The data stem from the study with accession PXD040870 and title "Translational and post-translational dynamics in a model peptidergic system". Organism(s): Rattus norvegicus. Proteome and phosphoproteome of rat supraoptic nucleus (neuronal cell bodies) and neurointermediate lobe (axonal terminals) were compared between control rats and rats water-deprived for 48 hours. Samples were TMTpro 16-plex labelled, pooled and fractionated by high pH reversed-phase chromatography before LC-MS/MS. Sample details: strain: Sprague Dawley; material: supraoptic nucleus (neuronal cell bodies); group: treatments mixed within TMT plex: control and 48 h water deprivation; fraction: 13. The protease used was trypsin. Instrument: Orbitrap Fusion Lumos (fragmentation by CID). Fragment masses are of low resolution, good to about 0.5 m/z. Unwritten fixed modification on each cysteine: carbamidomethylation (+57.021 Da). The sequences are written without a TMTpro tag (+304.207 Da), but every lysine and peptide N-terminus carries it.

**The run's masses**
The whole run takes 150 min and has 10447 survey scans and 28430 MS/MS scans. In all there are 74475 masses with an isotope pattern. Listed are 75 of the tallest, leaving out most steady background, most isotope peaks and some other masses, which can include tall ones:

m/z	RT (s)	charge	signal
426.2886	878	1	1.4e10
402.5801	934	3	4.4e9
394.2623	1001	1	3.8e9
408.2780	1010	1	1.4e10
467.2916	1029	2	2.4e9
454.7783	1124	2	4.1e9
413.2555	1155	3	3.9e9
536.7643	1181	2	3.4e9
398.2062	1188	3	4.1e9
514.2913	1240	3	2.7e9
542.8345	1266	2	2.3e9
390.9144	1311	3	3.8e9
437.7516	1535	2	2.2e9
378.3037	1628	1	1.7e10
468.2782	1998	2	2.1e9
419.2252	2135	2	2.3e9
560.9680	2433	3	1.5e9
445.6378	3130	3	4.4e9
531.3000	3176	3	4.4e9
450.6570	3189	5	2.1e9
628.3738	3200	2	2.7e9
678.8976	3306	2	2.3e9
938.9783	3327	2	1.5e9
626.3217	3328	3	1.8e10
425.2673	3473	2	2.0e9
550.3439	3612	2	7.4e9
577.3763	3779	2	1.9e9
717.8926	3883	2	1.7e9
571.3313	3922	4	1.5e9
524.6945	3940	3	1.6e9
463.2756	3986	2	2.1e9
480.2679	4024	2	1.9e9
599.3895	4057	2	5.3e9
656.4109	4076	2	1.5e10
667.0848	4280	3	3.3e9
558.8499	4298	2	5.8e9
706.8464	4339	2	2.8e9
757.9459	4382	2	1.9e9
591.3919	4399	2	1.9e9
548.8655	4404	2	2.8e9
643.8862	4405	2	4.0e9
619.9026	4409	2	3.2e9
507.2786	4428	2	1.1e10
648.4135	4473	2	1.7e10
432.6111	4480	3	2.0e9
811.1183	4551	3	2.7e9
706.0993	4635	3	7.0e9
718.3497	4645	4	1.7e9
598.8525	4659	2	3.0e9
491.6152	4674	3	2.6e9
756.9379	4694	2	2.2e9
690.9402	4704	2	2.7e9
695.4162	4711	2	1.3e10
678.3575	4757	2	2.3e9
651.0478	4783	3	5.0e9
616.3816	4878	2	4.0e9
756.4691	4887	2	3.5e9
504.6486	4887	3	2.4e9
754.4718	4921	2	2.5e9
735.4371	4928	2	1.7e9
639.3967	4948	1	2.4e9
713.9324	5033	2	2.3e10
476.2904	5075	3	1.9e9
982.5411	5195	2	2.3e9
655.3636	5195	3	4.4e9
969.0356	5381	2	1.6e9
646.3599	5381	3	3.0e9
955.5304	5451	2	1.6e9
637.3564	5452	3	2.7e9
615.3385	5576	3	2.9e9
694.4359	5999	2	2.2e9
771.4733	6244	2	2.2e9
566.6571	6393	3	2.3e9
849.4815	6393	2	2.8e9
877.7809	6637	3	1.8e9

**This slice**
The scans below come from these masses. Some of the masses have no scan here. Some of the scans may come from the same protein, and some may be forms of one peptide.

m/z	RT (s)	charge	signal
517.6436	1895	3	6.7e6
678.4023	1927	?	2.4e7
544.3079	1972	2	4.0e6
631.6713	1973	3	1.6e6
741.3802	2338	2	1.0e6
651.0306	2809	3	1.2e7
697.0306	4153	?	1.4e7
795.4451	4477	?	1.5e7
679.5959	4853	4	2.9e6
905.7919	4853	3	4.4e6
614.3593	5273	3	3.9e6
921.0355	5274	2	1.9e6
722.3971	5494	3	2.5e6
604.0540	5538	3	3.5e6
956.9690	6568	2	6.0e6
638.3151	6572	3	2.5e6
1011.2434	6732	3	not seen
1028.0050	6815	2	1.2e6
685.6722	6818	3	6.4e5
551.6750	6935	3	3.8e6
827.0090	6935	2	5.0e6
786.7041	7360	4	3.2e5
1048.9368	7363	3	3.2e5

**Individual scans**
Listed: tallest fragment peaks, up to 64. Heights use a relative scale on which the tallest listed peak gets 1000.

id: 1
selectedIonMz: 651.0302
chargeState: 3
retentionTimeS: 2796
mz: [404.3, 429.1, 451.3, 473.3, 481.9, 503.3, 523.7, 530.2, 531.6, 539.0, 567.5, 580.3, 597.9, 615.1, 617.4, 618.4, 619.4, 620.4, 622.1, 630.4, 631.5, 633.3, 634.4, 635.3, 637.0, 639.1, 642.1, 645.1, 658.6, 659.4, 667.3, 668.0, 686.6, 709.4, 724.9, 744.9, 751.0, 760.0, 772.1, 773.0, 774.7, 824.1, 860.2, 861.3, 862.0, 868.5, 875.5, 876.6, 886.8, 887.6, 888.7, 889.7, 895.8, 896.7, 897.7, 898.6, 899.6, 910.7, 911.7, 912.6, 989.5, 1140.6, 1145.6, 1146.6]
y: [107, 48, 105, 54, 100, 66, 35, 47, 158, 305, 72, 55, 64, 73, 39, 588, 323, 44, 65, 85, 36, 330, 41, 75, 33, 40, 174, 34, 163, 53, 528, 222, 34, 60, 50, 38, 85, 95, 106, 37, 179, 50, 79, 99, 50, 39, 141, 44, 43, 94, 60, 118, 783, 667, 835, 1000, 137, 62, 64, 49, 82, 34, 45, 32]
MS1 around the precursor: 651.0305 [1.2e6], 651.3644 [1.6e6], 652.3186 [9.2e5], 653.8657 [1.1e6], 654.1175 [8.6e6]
Interpretation: VVDQENPREEK
Conf.: confident, 99%
Protein: Vacuolar protein sorting 13 homolog A (Vps13a, A0A8I6A4A2)
Peak labels: {"b1": 404.3, "y1": 451.3, "y5^2+": 481.9, "b2": 503.3, "y6^2+": 539.0, "y2": 580.3, "b3": 618.4, "b8^2+": 622.1, "y8-H2O^2+": 658.6, "y8^2+": 667.3, "b9^2+": 686.6, "y3": 709.4, "y9^2+": 724.9, "b10^2+": 751.0, "y10^2+": 774.7, "b5": 875.5, "b5 13C": 876.6, "b6": 989.5}

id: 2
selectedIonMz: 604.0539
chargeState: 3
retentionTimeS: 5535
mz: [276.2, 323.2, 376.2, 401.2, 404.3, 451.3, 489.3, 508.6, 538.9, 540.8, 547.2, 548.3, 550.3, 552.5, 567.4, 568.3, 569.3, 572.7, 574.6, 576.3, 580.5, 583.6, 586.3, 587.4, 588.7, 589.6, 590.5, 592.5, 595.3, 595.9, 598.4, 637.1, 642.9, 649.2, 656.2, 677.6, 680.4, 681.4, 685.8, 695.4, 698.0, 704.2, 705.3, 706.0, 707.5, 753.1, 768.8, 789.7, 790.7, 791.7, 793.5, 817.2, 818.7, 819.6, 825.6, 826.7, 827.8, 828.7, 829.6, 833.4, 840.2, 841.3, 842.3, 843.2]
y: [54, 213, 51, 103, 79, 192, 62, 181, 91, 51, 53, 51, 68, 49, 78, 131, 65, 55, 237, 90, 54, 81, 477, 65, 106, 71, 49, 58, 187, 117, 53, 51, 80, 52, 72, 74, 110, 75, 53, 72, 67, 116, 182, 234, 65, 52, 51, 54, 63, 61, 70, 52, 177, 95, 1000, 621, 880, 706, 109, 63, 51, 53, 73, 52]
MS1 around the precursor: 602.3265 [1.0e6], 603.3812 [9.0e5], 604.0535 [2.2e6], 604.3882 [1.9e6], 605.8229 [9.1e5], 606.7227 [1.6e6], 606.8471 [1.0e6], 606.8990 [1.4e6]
Interpretation: VYIILAKPER
Conf.: probable, 90%
Protein: Metabotropic glutamate receptor 5 (Grm5, P31424)
Peak labels: {"y3": 401.2, "b1": 404.3, "b2": 567.4, "b3": 680.4, "y9^2+": 704.2, "b7^2+": 705.3, "b4": 793.5, "b9^2+": 818.7, "y4": 833.4}

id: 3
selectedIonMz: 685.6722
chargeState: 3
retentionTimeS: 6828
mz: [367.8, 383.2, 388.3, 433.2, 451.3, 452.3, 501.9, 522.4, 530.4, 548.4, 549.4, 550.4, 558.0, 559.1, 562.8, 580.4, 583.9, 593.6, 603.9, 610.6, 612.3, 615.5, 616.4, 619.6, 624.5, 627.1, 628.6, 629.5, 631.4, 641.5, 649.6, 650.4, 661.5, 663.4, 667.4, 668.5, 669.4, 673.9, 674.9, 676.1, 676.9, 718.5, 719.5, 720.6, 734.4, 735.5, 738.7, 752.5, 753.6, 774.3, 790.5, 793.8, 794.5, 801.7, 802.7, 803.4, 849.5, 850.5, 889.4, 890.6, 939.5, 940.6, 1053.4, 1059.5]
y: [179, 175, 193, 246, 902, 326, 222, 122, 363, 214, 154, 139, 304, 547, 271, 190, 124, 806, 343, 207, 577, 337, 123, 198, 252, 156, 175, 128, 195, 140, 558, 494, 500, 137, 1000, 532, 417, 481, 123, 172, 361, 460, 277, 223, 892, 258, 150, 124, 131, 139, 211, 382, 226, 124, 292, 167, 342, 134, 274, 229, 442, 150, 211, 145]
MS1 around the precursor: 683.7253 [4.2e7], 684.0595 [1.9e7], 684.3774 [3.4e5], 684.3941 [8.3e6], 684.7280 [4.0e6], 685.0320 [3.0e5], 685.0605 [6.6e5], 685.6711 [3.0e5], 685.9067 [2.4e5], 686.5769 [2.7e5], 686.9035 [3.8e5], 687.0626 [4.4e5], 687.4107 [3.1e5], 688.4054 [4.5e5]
Interpretation: QPEDDLGFDPFDVTR
Conf.: confident, 99%
Protein: CCR4-NOT transcription complex, subunit 4 (Cnot4, A0ABZ3NNF0)
Peak labels: {"y6^2+": 367.8, "b1": 433.2, "b2 or b7^2+": 530.4, "y10^2+": 583.9, "b8^2+": 603.9, "a3": 631.4, "y11^2+ or b3-H2O": 641.5, "b9^2+": 661.5, "y6": 734.4, "y6 13C": 735.5, "b4 or b11-H2O^2+": 774.3, "y7": 849.5, "y7 13C": 850.5, "b5": 889.4, "y9": 1053.4, "b7": 1059.5}

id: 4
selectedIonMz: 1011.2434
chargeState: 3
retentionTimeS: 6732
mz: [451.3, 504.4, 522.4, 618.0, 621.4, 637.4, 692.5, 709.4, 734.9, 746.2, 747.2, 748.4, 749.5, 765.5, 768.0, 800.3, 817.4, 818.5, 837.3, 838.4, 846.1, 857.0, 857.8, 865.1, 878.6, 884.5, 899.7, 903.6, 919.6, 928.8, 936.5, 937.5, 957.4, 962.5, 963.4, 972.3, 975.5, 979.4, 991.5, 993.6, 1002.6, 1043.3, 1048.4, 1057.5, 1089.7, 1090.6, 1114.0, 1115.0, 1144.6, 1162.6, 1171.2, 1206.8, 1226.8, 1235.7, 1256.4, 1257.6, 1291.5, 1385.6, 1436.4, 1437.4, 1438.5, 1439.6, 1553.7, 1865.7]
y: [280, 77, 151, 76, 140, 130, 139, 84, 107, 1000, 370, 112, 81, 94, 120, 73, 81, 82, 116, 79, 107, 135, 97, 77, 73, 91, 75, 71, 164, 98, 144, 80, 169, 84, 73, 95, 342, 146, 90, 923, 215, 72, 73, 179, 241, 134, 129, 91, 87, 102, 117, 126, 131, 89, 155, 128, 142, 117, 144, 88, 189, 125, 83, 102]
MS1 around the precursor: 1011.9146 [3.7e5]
Interpretation: SSMVQVANITQAGLTHGINLAVAK
Conf.: confident, 99%
Protein: Inositol polyphosphate-5-phosphatase F (Inpp5f, A0A8I5ZLP4)
Peak labels: {"y1": 451.3, "y2": 522.4, "b9^2+": 618.0, "y3": 621.4, "y4": 692.5, "b4": 709.4, "b12^2+": 768.0, "b5": 837.3, "b5 13C": 838.4, "y15^2+": 899.7, "b15^2+": 903.6, "y6": 919.6, "b6": 936.5, "b6 13C": 937.5, "b16^2+": 972.3, "b17-H2O^2+": 991.5, "b18^2+": 1057.5, "y8": 1089.7, "y8 13C": 1090.6, "b19^2+": 1114.0, "y20^2+ or b20-NH3^2+": 1162.6, "y9": 1226.8, "b23^2+": 1291.5}

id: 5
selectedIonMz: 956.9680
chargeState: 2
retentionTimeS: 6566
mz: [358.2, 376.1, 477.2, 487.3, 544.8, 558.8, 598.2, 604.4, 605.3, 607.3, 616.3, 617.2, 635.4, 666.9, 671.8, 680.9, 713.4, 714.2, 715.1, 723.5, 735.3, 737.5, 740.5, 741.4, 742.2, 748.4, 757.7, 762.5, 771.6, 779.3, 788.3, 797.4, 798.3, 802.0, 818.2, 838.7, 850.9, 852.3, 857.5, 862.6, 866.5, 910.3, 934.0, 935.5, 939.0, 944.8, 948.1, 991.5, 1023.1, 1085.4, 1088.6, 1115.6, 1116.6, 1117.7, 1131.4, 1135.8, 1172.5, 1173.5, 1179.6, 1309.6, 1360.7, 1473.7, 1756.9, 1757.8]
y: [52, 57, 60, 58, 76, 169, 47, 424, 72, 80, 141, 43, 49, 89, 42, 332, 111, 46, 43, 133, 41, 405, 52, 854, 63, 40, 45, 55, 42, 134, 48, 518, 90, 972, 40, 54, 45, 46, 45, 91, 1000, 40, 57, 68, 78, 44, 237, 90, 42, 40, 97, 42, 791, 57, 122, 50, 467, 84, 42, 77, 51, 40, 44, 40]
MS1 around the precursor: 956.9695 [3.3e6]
Interpretation: ALDHPDYPFLEEY
Conf.: confident, 99%
Protein: Aldo-keto reductase family 1 member C15 (Akr1c15, D3ZF77)
Peak labels: {"b1": 376.1, "b6^2+": 477.2, "b7^2+": 558.8, "b3": 604.4, "b3 13C": 605.3, "b8^2+": 607.3, "b9^2+": 680.9, "b4-H2O": 723.5, "b10^2+": 737.5, "b4": 741.4, "b4 13C": 742.2, "y6-H2O": 779.3, "y6": 797.4, "y6 13C": 798.3, "b11^2+": 802.0, "b12^2+": 866.5, "b6-H2O": 935.5, "precursor-H2O^2+": 948.1, "a7": 1088.6, "b7": 1116.6, "b7 13C": 1117.7, "y9": 1172.5, "y9 13C": 1173.5, "y10": 1309.6, "b9": 1360.7, "b10": 1473.7}

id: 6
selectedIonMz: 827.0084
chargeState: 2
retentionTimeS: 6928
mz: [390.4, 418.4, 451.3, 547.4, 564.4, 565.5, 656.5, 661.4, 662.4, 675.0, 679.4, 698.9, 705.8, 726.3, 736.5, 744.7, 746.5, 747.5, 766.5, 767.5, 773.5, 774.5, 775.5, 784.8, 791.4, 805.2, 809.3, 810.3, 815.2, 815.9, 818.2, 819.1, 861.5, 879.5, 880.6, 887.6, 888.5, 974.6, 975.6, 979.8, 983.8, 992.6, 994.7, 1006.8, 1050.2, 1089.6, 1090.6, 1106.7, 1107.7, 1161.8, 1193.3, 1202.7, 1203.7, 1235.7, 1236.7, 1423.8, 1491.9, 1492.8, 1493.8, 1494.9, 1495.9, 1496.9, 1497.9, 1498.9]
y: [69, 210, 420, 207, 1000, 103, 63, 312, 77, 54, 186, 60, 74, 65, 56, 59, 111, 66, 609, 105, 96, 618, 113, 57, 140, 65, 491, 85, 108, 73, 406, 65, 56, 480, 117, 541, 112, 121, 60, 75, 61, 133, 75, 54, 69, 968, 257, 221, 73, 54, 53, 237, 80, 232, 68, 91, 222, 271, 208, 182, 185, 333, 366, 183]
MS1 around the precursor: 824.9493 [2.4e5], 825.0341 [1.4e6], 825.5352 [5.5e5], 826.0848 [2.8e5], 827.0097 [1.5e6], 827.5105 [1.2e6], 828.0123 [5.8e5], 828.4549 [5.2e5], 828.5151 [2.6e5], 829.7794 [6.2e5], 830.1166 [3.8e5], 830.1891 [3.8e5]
Interpretation: LENIISDLK
Conf.: confident, 99%
Protein: Vacuolar protein sorting 13 homolog A (Vps13a, A0A8I6A4A2)
Peak labels: {"a1": 390.4, "b1": 418.4, "y1": 451.3, "b2": 547.4, "y2": 564.4, "y2 13C": 565.5, "b3": 661.4, "y3": 679.4, "a4": 746.5, "y4": 766.5, "y4 13C": 767.5, "b4": 774.5, "b4 13C": 775.5, "precursor-H2O^2+": 818.2, "y5-H2O": 861.5, "y5": 879.5, "y5 13C": 880.6, "b5": 887.6, "b5 13C": 888.5, "b6": 974.6, "y6": 992.6, "b7": 1089.6, "b7 13C": 1090.6, "y7": 1106.7, "y7 13C": 1107.7, "b8": 1202.7, "b8 13C": 1203.7, "y8": 1235.7, "y8 13C": 1236.7}

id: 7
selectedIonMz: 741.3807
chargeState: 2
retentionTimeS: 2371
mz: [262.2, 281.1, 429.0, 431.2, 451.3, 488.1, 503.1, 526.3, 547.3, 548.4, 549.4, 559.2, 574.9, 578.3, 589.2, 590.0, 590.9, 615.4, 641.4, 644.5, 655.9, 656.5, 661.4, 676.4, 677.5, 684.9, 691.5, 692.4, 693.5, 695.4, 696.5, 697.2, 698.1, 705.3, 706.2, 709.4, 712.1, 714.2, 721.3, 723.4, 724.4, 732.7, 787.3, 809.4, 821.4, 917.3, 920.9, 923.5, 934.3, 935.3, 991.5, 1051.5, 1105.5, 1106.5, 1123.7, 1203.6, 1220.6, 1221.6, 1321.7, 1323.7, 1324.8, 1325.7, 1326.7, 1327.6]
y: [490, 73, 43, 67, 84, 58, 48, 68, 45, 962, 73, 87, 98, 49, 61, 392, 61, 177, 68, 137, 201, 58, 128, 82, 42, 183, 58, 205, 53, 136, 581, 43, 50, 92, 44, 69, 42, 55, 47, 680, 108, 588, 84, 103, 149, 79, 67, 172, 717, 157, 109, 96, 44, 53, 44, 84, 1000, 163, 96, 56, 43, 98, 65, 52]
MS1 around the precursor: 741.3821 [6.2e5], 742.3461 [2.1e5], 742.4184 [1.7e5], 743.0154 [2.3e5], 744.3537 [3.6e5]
Interpretation: SVSNEGLNN[+0.9840]SR
Conf.: probable, 95%
Protein: Calmodulin-regulated spectrin-associated protein 2 (Camsap2, D4AEC2)
Peak labels: {"y2": 262.2, "b3": 578.3, "y6": 661.4, "b4": 692.4, "b4 13C": 693.5, "precursor-H2O^2+": 732.7, "b5": 821.4, "b7 or y9": 991.5, "b8": 1105.5, "b9-NH3": 1203.6, "b9": 1220.6, "b9 13C": 1221.6}

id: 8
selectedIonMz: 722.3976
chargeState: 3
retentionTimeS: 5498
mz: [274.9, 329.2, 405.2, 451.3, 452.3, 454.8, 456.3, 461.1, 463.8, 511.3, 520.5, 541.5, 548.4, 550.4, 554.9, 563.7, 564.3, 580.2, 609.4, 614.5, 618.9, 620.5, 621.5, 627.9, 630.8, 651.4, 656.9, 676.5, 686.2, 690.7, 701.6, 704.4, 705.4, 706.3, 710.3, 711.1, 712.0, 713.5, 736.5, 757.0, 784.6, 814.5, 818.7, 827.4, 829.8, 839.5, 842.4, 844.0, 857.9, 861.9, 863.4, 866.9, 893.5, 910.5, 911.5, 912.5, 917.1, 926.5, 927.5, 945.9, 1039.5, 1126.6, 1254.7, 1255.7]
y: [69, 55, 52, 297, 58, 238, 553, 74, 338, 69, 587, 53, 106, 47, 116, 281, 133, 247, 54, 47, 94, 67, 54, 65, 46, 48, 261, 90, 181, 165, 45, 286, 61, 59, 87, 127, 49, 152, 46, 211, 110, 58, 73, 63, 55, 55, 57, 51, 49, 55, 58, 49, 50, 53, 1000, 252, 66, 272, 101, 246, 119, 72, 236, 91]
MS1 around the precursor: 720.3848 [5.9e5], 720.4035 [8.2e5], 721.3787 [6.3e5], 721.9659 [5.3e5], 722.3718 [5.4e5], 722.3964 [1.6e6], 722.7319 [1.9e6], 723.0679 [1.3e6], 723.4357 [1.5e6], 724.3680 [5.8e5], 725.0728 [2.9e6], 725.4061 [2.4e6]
Interpretation: GSYNTVLSQPSFEK
Conf.: confident, 99%
Protein: Family with sequence similarity 171, member A1 (Fam171a1, A0ABK0M7I5)
Peak labels: {"y1": 451.3, "y1 13C": 452.3, "y5^2+": 456.3, "b6^2+": 463.8, "b7^2+": 520.5, "b8-H2O^2+ or y7-H2O^2+": 554.9, "y7^2+ or b8^2+": 563.7, "b9-H2O^2+": 618.9, "y8^2+": 620.5, "b9^2+": 627.9, "b10^2+": 676.5, "b12-H2O^2+": 784.6, "y4": 814.5, "b5": 827.4, "b13^2+": 857.9, "y5": 911.5, "y5 13C": 912.5, "b6": 926.5, "b6 13C": 927.5, "y6 or b7": 1039.5, "b9": 1254.7, "b9 13C": 1255.7}

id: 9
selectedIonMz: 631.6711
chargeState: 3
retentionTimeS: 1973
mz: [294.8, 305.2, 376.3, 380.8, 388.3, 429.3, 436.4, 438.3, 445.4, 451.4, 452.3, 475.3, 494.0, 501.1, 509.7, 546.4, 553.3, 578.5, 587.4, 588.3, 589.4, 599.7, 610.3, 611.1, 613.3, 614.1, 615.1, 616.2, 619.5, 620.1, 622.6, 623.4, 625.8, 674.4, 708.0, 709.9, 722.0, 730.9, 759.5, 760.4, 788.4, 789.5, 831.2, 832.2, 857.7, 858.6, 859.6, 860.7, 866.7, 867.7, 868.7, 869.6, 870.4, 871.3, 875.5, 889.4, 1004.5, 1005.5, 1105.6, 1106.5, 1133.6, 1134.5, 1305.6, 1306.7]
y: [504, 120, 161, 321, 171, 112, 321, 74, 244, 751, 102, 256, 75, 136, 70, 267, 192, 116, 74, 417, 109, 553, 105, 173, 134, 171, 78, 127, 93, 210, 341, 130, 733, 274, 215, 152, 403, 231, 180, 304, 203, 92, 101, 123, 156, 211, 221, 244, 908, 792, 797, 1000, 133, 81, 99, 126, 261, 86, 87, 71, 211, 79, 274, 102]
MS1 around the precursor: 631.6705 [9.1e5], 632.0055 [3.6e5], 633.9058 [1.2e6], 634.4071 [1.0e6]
Interpretation: AVAQNSEEGN[+0.9840]HK
Conf.: confident, 98%
Protein: Inositol polyphosphate-5-phosphatase F (Inpp5f, A0A8I5ZLP4)
Peak labels: {"y2^2+": 294.8, "b1": 376.3, "y4^2+": 380.8, "b6-H2O^2+": 429.3, "b6^2+": 438.3, "y5^2+": 445.4, "y1": 451.4, "y1 13C": 452.3, "b2": 475.3, "b7-H2O^2+": 494.0, "y6^2+": 509.7, "b3": 546.4, "y7^2+": 553.3, "y2": 588.3, "y2 13C": 589.4, "y8^2+": 610.3, "precursor-H2O^3+": 625.8, "b4 or y9^2+": 674.4, "y10^2+": 709.9, "b11^2+": 722.0, "y11^2+": 759.5, "y4": 760.4, "b5": 788.4, "b5 13C": 789.5, "b6": 875.5, "y5": 889.4, "b7": 1004.5, "b7 13C": 1005.5, "y7": 1105.6, "y7 13C": 1106.5, "b8": 1133.6, "b8 13C": 1134.5, "b10": 1305.6, "b10 13C": 1306.7}

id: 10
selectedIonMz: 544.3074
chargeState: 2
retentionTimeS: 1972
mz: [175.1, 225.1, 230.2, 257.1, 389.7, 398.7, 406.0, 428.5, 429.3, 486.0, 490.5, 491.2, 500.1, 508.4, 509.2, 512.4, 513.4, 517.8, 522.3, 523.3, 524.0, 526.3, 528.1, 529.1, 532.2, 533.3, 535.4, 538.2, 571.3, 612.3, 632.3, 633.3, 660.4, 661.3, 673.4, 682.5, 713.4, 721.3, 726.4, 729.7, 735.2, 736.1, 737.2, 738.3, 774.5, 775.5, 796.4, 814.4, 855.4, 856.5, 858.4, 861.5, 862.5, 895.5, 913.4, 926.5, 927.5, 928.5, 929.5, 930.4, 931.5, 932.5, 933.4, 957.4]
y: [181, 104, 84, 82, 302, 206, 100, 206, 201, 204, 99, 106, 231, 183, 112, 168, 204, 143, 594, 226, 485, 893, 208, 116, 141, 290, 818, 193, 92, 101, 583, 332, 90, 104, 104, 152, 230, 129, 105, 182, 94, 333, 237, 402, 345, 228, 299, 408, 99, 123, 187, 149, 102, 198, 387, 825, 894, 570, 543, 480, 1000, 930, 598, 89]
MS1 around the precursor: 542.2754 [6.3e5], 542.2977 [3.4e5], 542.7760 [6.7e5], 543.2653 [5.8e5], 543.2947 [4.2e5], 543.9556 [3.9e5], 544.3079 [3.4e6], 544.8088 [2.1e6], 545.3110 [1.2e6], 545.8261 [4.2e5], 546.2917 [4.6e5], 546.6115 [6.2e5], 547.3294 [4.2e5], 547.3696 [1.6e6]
Interpretation: GSYTTVR
Conf.: probable, 90%
Protein: Potassium channel tetramerization domain containing 8 (Kctd8, A0ABK0LAW4)
Peak labels: {"y1": 175.1, "y2-NH3": 257.1, "precursor-H2O^2+": 535.4, "b3": 612.3, "b4": 713.4, "y6": 726.4, "b5-H2O": 796.4, "b5": 814.4, "b6-H2O": 895.5, "b6": 913.4}

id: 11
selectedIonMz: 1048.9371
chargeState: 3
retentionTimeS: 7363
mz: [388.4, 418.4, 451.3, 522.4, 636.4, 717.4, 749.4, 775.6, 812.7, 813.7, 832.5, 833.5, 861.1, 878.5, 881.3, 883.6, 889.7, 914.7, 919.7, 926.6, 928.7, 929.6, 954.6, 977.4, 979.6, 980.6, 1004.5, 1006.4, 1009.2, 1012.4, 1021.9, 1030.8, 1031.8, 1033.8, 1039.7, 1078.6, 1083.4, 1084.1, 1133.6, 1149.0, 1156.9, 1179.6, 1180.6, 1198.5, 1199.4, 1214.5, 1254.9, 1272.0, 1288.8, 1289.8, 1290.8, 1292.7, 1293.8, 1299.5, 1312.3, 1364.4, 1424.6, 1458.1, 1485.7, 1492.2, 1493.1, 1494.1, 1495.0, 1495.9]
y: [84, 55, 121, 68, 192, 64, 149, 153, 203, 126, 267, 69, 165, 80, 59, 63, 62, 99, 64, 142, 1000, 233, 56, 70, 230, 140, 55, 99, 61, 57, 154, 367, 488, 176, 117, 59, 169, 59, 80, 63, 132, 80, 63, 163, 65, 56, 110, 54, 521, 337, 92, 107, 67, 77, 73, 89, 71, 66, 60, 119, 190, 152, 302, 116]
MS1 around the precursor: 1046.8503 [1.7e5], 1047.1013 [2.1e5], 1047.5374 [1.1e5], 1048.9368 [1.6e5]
Interpretation: IEGLDSEMIMKPLVTEINAK with an M+1 precursor
Conf.: confident, 99%
Protein: Vacuolar protein sorting 13 homolog A (Vps13a, A0A8I6A4A2)
Peak labels: {"b1": 418.4, "y1": 451.3, "y2": 522.4, "y3": 636.4, "b4": 717.4, "y4": 749.4, "b5": 832.5, "b5 13C": 833.5, "y10^2+": 861.1, "y5": 878.5, "y11^2+": 926.6, "b11^2+": 928.7, "y6": 979.6, "y6 13C": 980.6, "b13^2+": 1033.8, "y13-H2O^2+": 1039.7, "y7": 1078.6, "b14^2+": 1083.4, "b15^2+": 1133.6, "y15^2+": 1156.9, "b8": 1179.6, "b8 13C": 1180.6, "b16^2+": 1198.5, "y16^2+": 1214.5, "b17^2+": 1254.9, "y9": 1288.8, "y9 13C": 1289.8, "b9": 1292.7, "b9 13C": 1293.8, "y18^2+": 1299.5}

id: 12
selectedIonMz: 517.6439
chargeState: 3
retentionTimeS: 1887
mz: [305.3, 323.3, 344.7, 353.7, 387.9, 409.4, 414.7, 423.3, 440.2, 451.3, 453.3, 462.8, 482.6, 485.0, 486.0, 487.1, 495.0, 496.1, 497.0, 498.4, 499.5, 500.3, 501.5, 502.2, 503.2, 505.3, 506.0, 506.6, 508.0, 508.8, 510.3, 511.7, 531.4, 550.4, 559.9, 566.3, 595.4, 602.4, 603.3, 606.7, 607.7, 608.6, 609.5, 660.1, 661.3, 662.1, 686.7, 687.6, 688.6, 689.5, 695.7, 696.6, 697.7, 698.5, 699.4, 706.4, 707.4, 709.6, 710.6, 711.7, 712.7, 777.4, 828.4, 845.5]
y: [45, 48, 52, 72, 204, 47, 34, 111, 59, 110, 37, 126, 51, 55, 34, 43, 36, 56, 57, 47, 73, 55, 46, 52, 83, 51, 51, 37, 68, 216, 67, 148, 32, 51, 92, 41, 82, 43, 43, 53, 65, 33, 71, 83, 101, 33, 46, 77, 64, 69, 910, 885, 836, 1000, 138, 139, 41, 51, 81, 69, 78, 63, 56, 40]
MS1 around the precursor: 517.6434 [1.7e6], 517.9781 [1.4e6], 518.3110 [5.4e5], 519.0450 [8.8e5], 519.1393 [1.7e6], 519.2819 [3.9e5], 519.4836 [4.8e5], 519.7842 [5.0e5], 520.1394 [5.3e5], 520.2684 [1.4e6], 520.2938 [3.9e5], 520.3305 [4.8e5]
Interpretation: SRPEAPGTK
Conf.: confident, 99%
Protein: Family with sequence similarity 171, member A1 (Fam171a1, A0ABK0M7I5)
Peak labels: {"b4^2+": 387.9, "b5^2+": 423.3, "y1": 451.3, "b6-H2O^2+": 462.8, "precursor-H2O^3+": 511.7, "y3": 609.5, "y4": 706.4, "y4 13C": 707.4, "y5": 777.4, "b5": 845.5}

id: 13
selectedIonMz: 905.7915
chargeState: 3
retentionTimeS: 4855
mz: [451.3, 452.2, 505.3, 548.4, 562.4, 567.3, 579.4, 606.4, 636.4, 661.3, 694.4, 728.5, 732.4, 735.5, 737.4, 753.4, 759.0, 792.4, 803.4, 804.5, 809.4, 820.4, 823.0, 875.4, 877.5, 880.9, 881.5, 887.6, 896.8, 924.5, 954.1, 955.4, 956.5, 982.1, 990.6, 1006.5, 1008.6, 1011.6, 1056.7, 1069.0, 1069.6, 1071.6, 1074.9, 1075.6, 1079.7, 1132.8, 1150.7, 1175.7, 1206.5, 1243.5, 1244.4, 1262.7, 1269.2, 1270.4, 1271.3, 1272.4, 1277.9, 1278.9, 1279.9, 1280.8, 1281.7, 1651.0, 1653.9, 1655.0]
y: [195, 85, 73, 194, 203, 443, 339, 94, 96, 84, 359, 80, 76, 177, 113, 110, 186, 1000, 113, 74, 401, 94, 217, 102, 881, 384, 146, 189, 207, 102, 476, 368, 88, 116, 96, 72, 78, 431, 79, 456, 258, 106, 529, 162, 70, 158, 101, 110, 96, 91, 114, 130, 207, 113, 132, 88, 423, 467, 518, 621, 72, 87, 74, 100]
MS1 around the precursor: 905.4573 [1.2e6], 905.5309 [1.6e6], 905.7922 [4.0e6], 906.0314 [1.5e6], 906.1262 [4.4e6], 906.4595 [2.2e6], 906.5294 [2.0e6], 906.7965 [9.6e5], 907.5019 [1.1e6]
Interpretation: FDGESDKEQFDDDQK
Conf.: confident, 99%
Protein: Calmodulin-regulated spectrin-associated protein 2 (Camsap2, D4AEC2)
Peak labels: {"y1": 451.3, "y2-NH3": 562.4, "b2": 567.3, "y2": 579.4, "b3-H2O": 606.4, "y3": 694.4, "b4": 753.4, "b8^2+": 759.0, "y4-NH3": 792.4, "y4": 809.4, "b9^2+": 823.0, "y9^2+": 880.9, "b10-H2O^2+": 887.6, "b10^2+": 896.8, "y5": 924.5, "b11^2+": 954.1, "b6": 955.4, "b6 13C": 956.5, "y11^2+": 982.1, "b12^2+": 1011.6, "b13^2+": 1069.0, "y6": 1071.6, "y13^2+": 1074.9, "y14^2+": 1132.8}

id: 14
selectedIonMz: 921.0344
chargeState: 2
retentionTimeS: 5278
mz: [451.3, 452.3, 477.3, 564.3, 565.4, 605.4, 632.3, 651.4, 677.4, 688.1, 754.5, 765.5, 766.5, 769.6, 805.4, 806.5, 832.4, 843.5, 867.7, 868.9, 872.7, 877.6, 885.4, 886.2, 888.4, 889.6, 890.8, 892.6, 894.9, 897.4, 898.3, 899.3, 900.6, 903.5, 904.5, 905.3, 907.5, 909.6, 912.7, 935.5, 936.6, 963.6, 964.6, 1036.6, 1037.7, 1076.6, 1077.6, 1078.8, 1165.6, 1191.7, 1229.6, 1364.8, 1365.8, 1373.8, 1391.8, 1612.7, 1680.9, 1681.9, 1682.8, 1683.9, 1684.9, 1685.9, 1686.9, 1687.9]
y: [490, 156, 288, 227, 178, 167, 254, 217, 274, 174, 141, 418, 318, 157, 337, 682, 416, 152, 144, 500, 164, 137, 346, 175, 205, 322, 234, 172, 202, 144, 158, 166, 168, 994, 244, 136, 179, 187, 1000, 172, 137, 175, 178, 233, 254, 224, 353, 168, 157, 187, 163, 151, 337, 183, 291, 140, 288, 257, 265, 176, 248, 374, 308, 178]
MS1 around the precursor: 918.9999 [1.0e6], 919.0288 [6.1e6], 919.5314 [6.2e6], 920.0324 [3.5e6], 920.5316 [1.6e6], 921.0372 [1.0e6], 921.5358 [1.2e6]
Interpretation: GDSLQTGINSLK
Conf.: confident, 99%
Protein: C-type lectin domain family 10 member A (Clec10a, P49301)
Peak labels: {"y1": 451.3, "y1 13C": 452.3, "b2": 477.3, "b3 or y2": 564.3, "y3": 651.4, "b4": 677.4, "y4": 765.5, "b5": 805.4, "b6-H2O": 888.4, "y6": 935.5, "b7": 963.6, "y7": 1036.6, "b8": 1076.6, "y10": 1364.8, "b11-NH3": 1373.8}

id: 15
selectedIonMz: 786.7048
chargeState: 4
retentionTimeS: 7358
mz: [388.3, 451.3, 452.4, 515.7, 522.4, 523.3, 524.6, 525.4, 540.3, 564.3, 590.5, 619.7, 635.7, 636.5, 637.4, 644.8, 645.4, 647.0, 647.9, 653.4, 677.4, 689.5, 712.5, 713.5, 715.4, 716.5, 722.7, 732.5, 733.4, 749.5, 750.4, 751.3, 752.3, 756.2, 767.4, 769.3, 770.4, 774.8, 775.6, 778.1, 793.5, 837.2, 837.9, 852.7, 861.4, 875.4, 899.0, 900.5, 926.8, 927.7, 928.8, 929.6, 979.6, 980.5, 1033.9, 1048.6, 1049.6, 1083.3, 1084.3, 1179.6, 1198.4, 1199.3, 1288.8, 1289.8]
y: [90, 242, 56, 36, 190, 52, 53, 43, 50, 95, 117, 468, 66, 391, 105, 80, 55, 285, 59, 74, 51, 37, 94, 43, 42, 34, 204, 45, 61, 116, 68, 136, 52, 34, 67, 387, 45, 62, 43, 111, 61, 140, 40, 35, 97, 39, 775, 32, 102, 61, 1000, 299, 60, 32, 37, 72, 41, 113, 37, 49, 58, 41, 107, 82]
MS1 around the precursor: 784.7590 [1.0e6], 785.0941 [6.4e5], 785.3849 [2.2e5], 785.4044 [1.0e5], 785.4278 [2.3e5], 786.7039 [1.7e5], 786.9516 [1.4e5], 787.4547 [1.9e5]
Interpretation: IEGLDSEMIMKPLVTEINAK
Conf.: confident, 99%
Protein: Vacuolar protein sorting 13 homolog A (Vps13a, A0A8I6A4A2)
Peak labels: {"y1": 451.3, "y1 13C": 452.4, "y2": 522.4, "y2 13C": 523.3, "b8^2+": 590.5, "y3": 636.5, "y3 13C": 637.4, "b9^2+": 647.0, "b10^2+": 712.5, "y4-NH3": 732.5, "y4": 749.5, "y4 13C": 750.4, "y10^2+": 861.4, "y11^2+": 926.8, "b11^2+": 928.8, "y6": 979.6, "y6 13C": 980.5, "b14^2+": 1083.3, "b8": 1179.6, "y9": 1288.8, "y9 13C": 1289.8}

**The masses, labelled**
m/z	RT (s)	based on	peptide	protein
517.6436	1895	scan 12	SRPEAPGTK	Fam171a1
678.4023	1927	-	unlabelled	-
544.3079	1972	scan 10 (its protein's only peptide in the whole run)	GSYTTVR	Kctd8 (rests on one peptide)
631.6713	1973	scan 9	AVAQNSEEGN[+0.9840]HK	Inpp5f
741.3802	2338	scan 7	SVSNEGLNN[+0.9840]SR	Camsap2
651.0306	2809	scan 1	VVDQENPREEK	Vps13a
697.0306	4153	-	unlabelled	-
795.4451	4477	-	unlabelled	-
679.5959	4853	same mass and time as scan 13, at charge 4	FDGESDKEQFDDDQK	Camsap2
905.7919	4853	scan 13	FDGESDKEQFDDDQK	Camsap2
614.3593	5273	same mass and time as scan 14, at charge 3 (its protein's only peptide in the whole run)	GDSLQTGINSLK	Clec10a (rests on one peptide)
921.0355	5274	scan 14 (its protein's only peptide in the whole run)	GDSLQTGINSLK	Clec10a (rests on one peptide)
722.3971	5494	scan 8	GSYNTVLSQPSFEK	Fam171a1
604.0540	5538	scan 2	VYIILAKPER	Grm5
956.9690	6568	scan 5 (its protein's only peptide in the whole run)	ALDHPDYPFLEEY	Akr1c15 (rests on one peptide)
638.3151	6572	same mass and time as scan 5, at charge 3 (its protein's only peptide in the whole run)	ALDHPDYPFLEEY	Akr1c15 (rests on one peptide)
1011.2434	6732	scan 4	SSMVQVANITQAGLTHGINLAVAK	Inpp5f
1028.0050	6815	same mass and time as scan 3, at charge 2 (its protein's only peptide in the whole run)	QPEDDLGFDPFDVTR	Cnot4 (rests on one peptide)
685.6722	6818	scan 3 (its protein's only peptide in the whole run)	QPEDDLGFDPFDVTR	Cnot4 (rests on one peptide)
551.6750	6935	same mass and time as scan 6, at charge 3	LENIISDLK	Vps13a
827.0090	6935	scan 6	LENIISDLK	Vps13a
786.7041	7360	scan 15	IEGLDSEMIMKPLVTEINAK	Vps13a
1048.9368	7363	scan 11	IEGLDSEMIMKPLVTEINAK with an M+1 precursor	Vps13a

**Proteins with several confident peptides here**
- Scans 1, 6, 11 and 15: 3 peptides of Vacuolar protein sorting 13 homolog A (Vps13a, A0A8I6A4A2). These scans cover residues 125-135, 1073-1092 and 1426-1434 of its 3167 residues.
- Scans 4 and 9: 2 peptides of Inositol polyphosphate-5-phosphatase F (Inpp5f, A0A8I5ZLP4). These scans cover residues 989-1000 and 1084-1107 of its 1140 residues.
- Scans 7 and 13: 2 peptides of Calmodulin-regulated spectrin-associated protein 2 (Camsap2, D4AEC2). These scans cover residues 448-458 and 1125-1139 of its 1470 residues.
- Scans 8 and 12: 2 peptides of Family with sequence similarity 171, member A1 (Fam171a1, A0ABK0M7I5). These scans cover residues 401-409 and 505-518 of its 911 residues.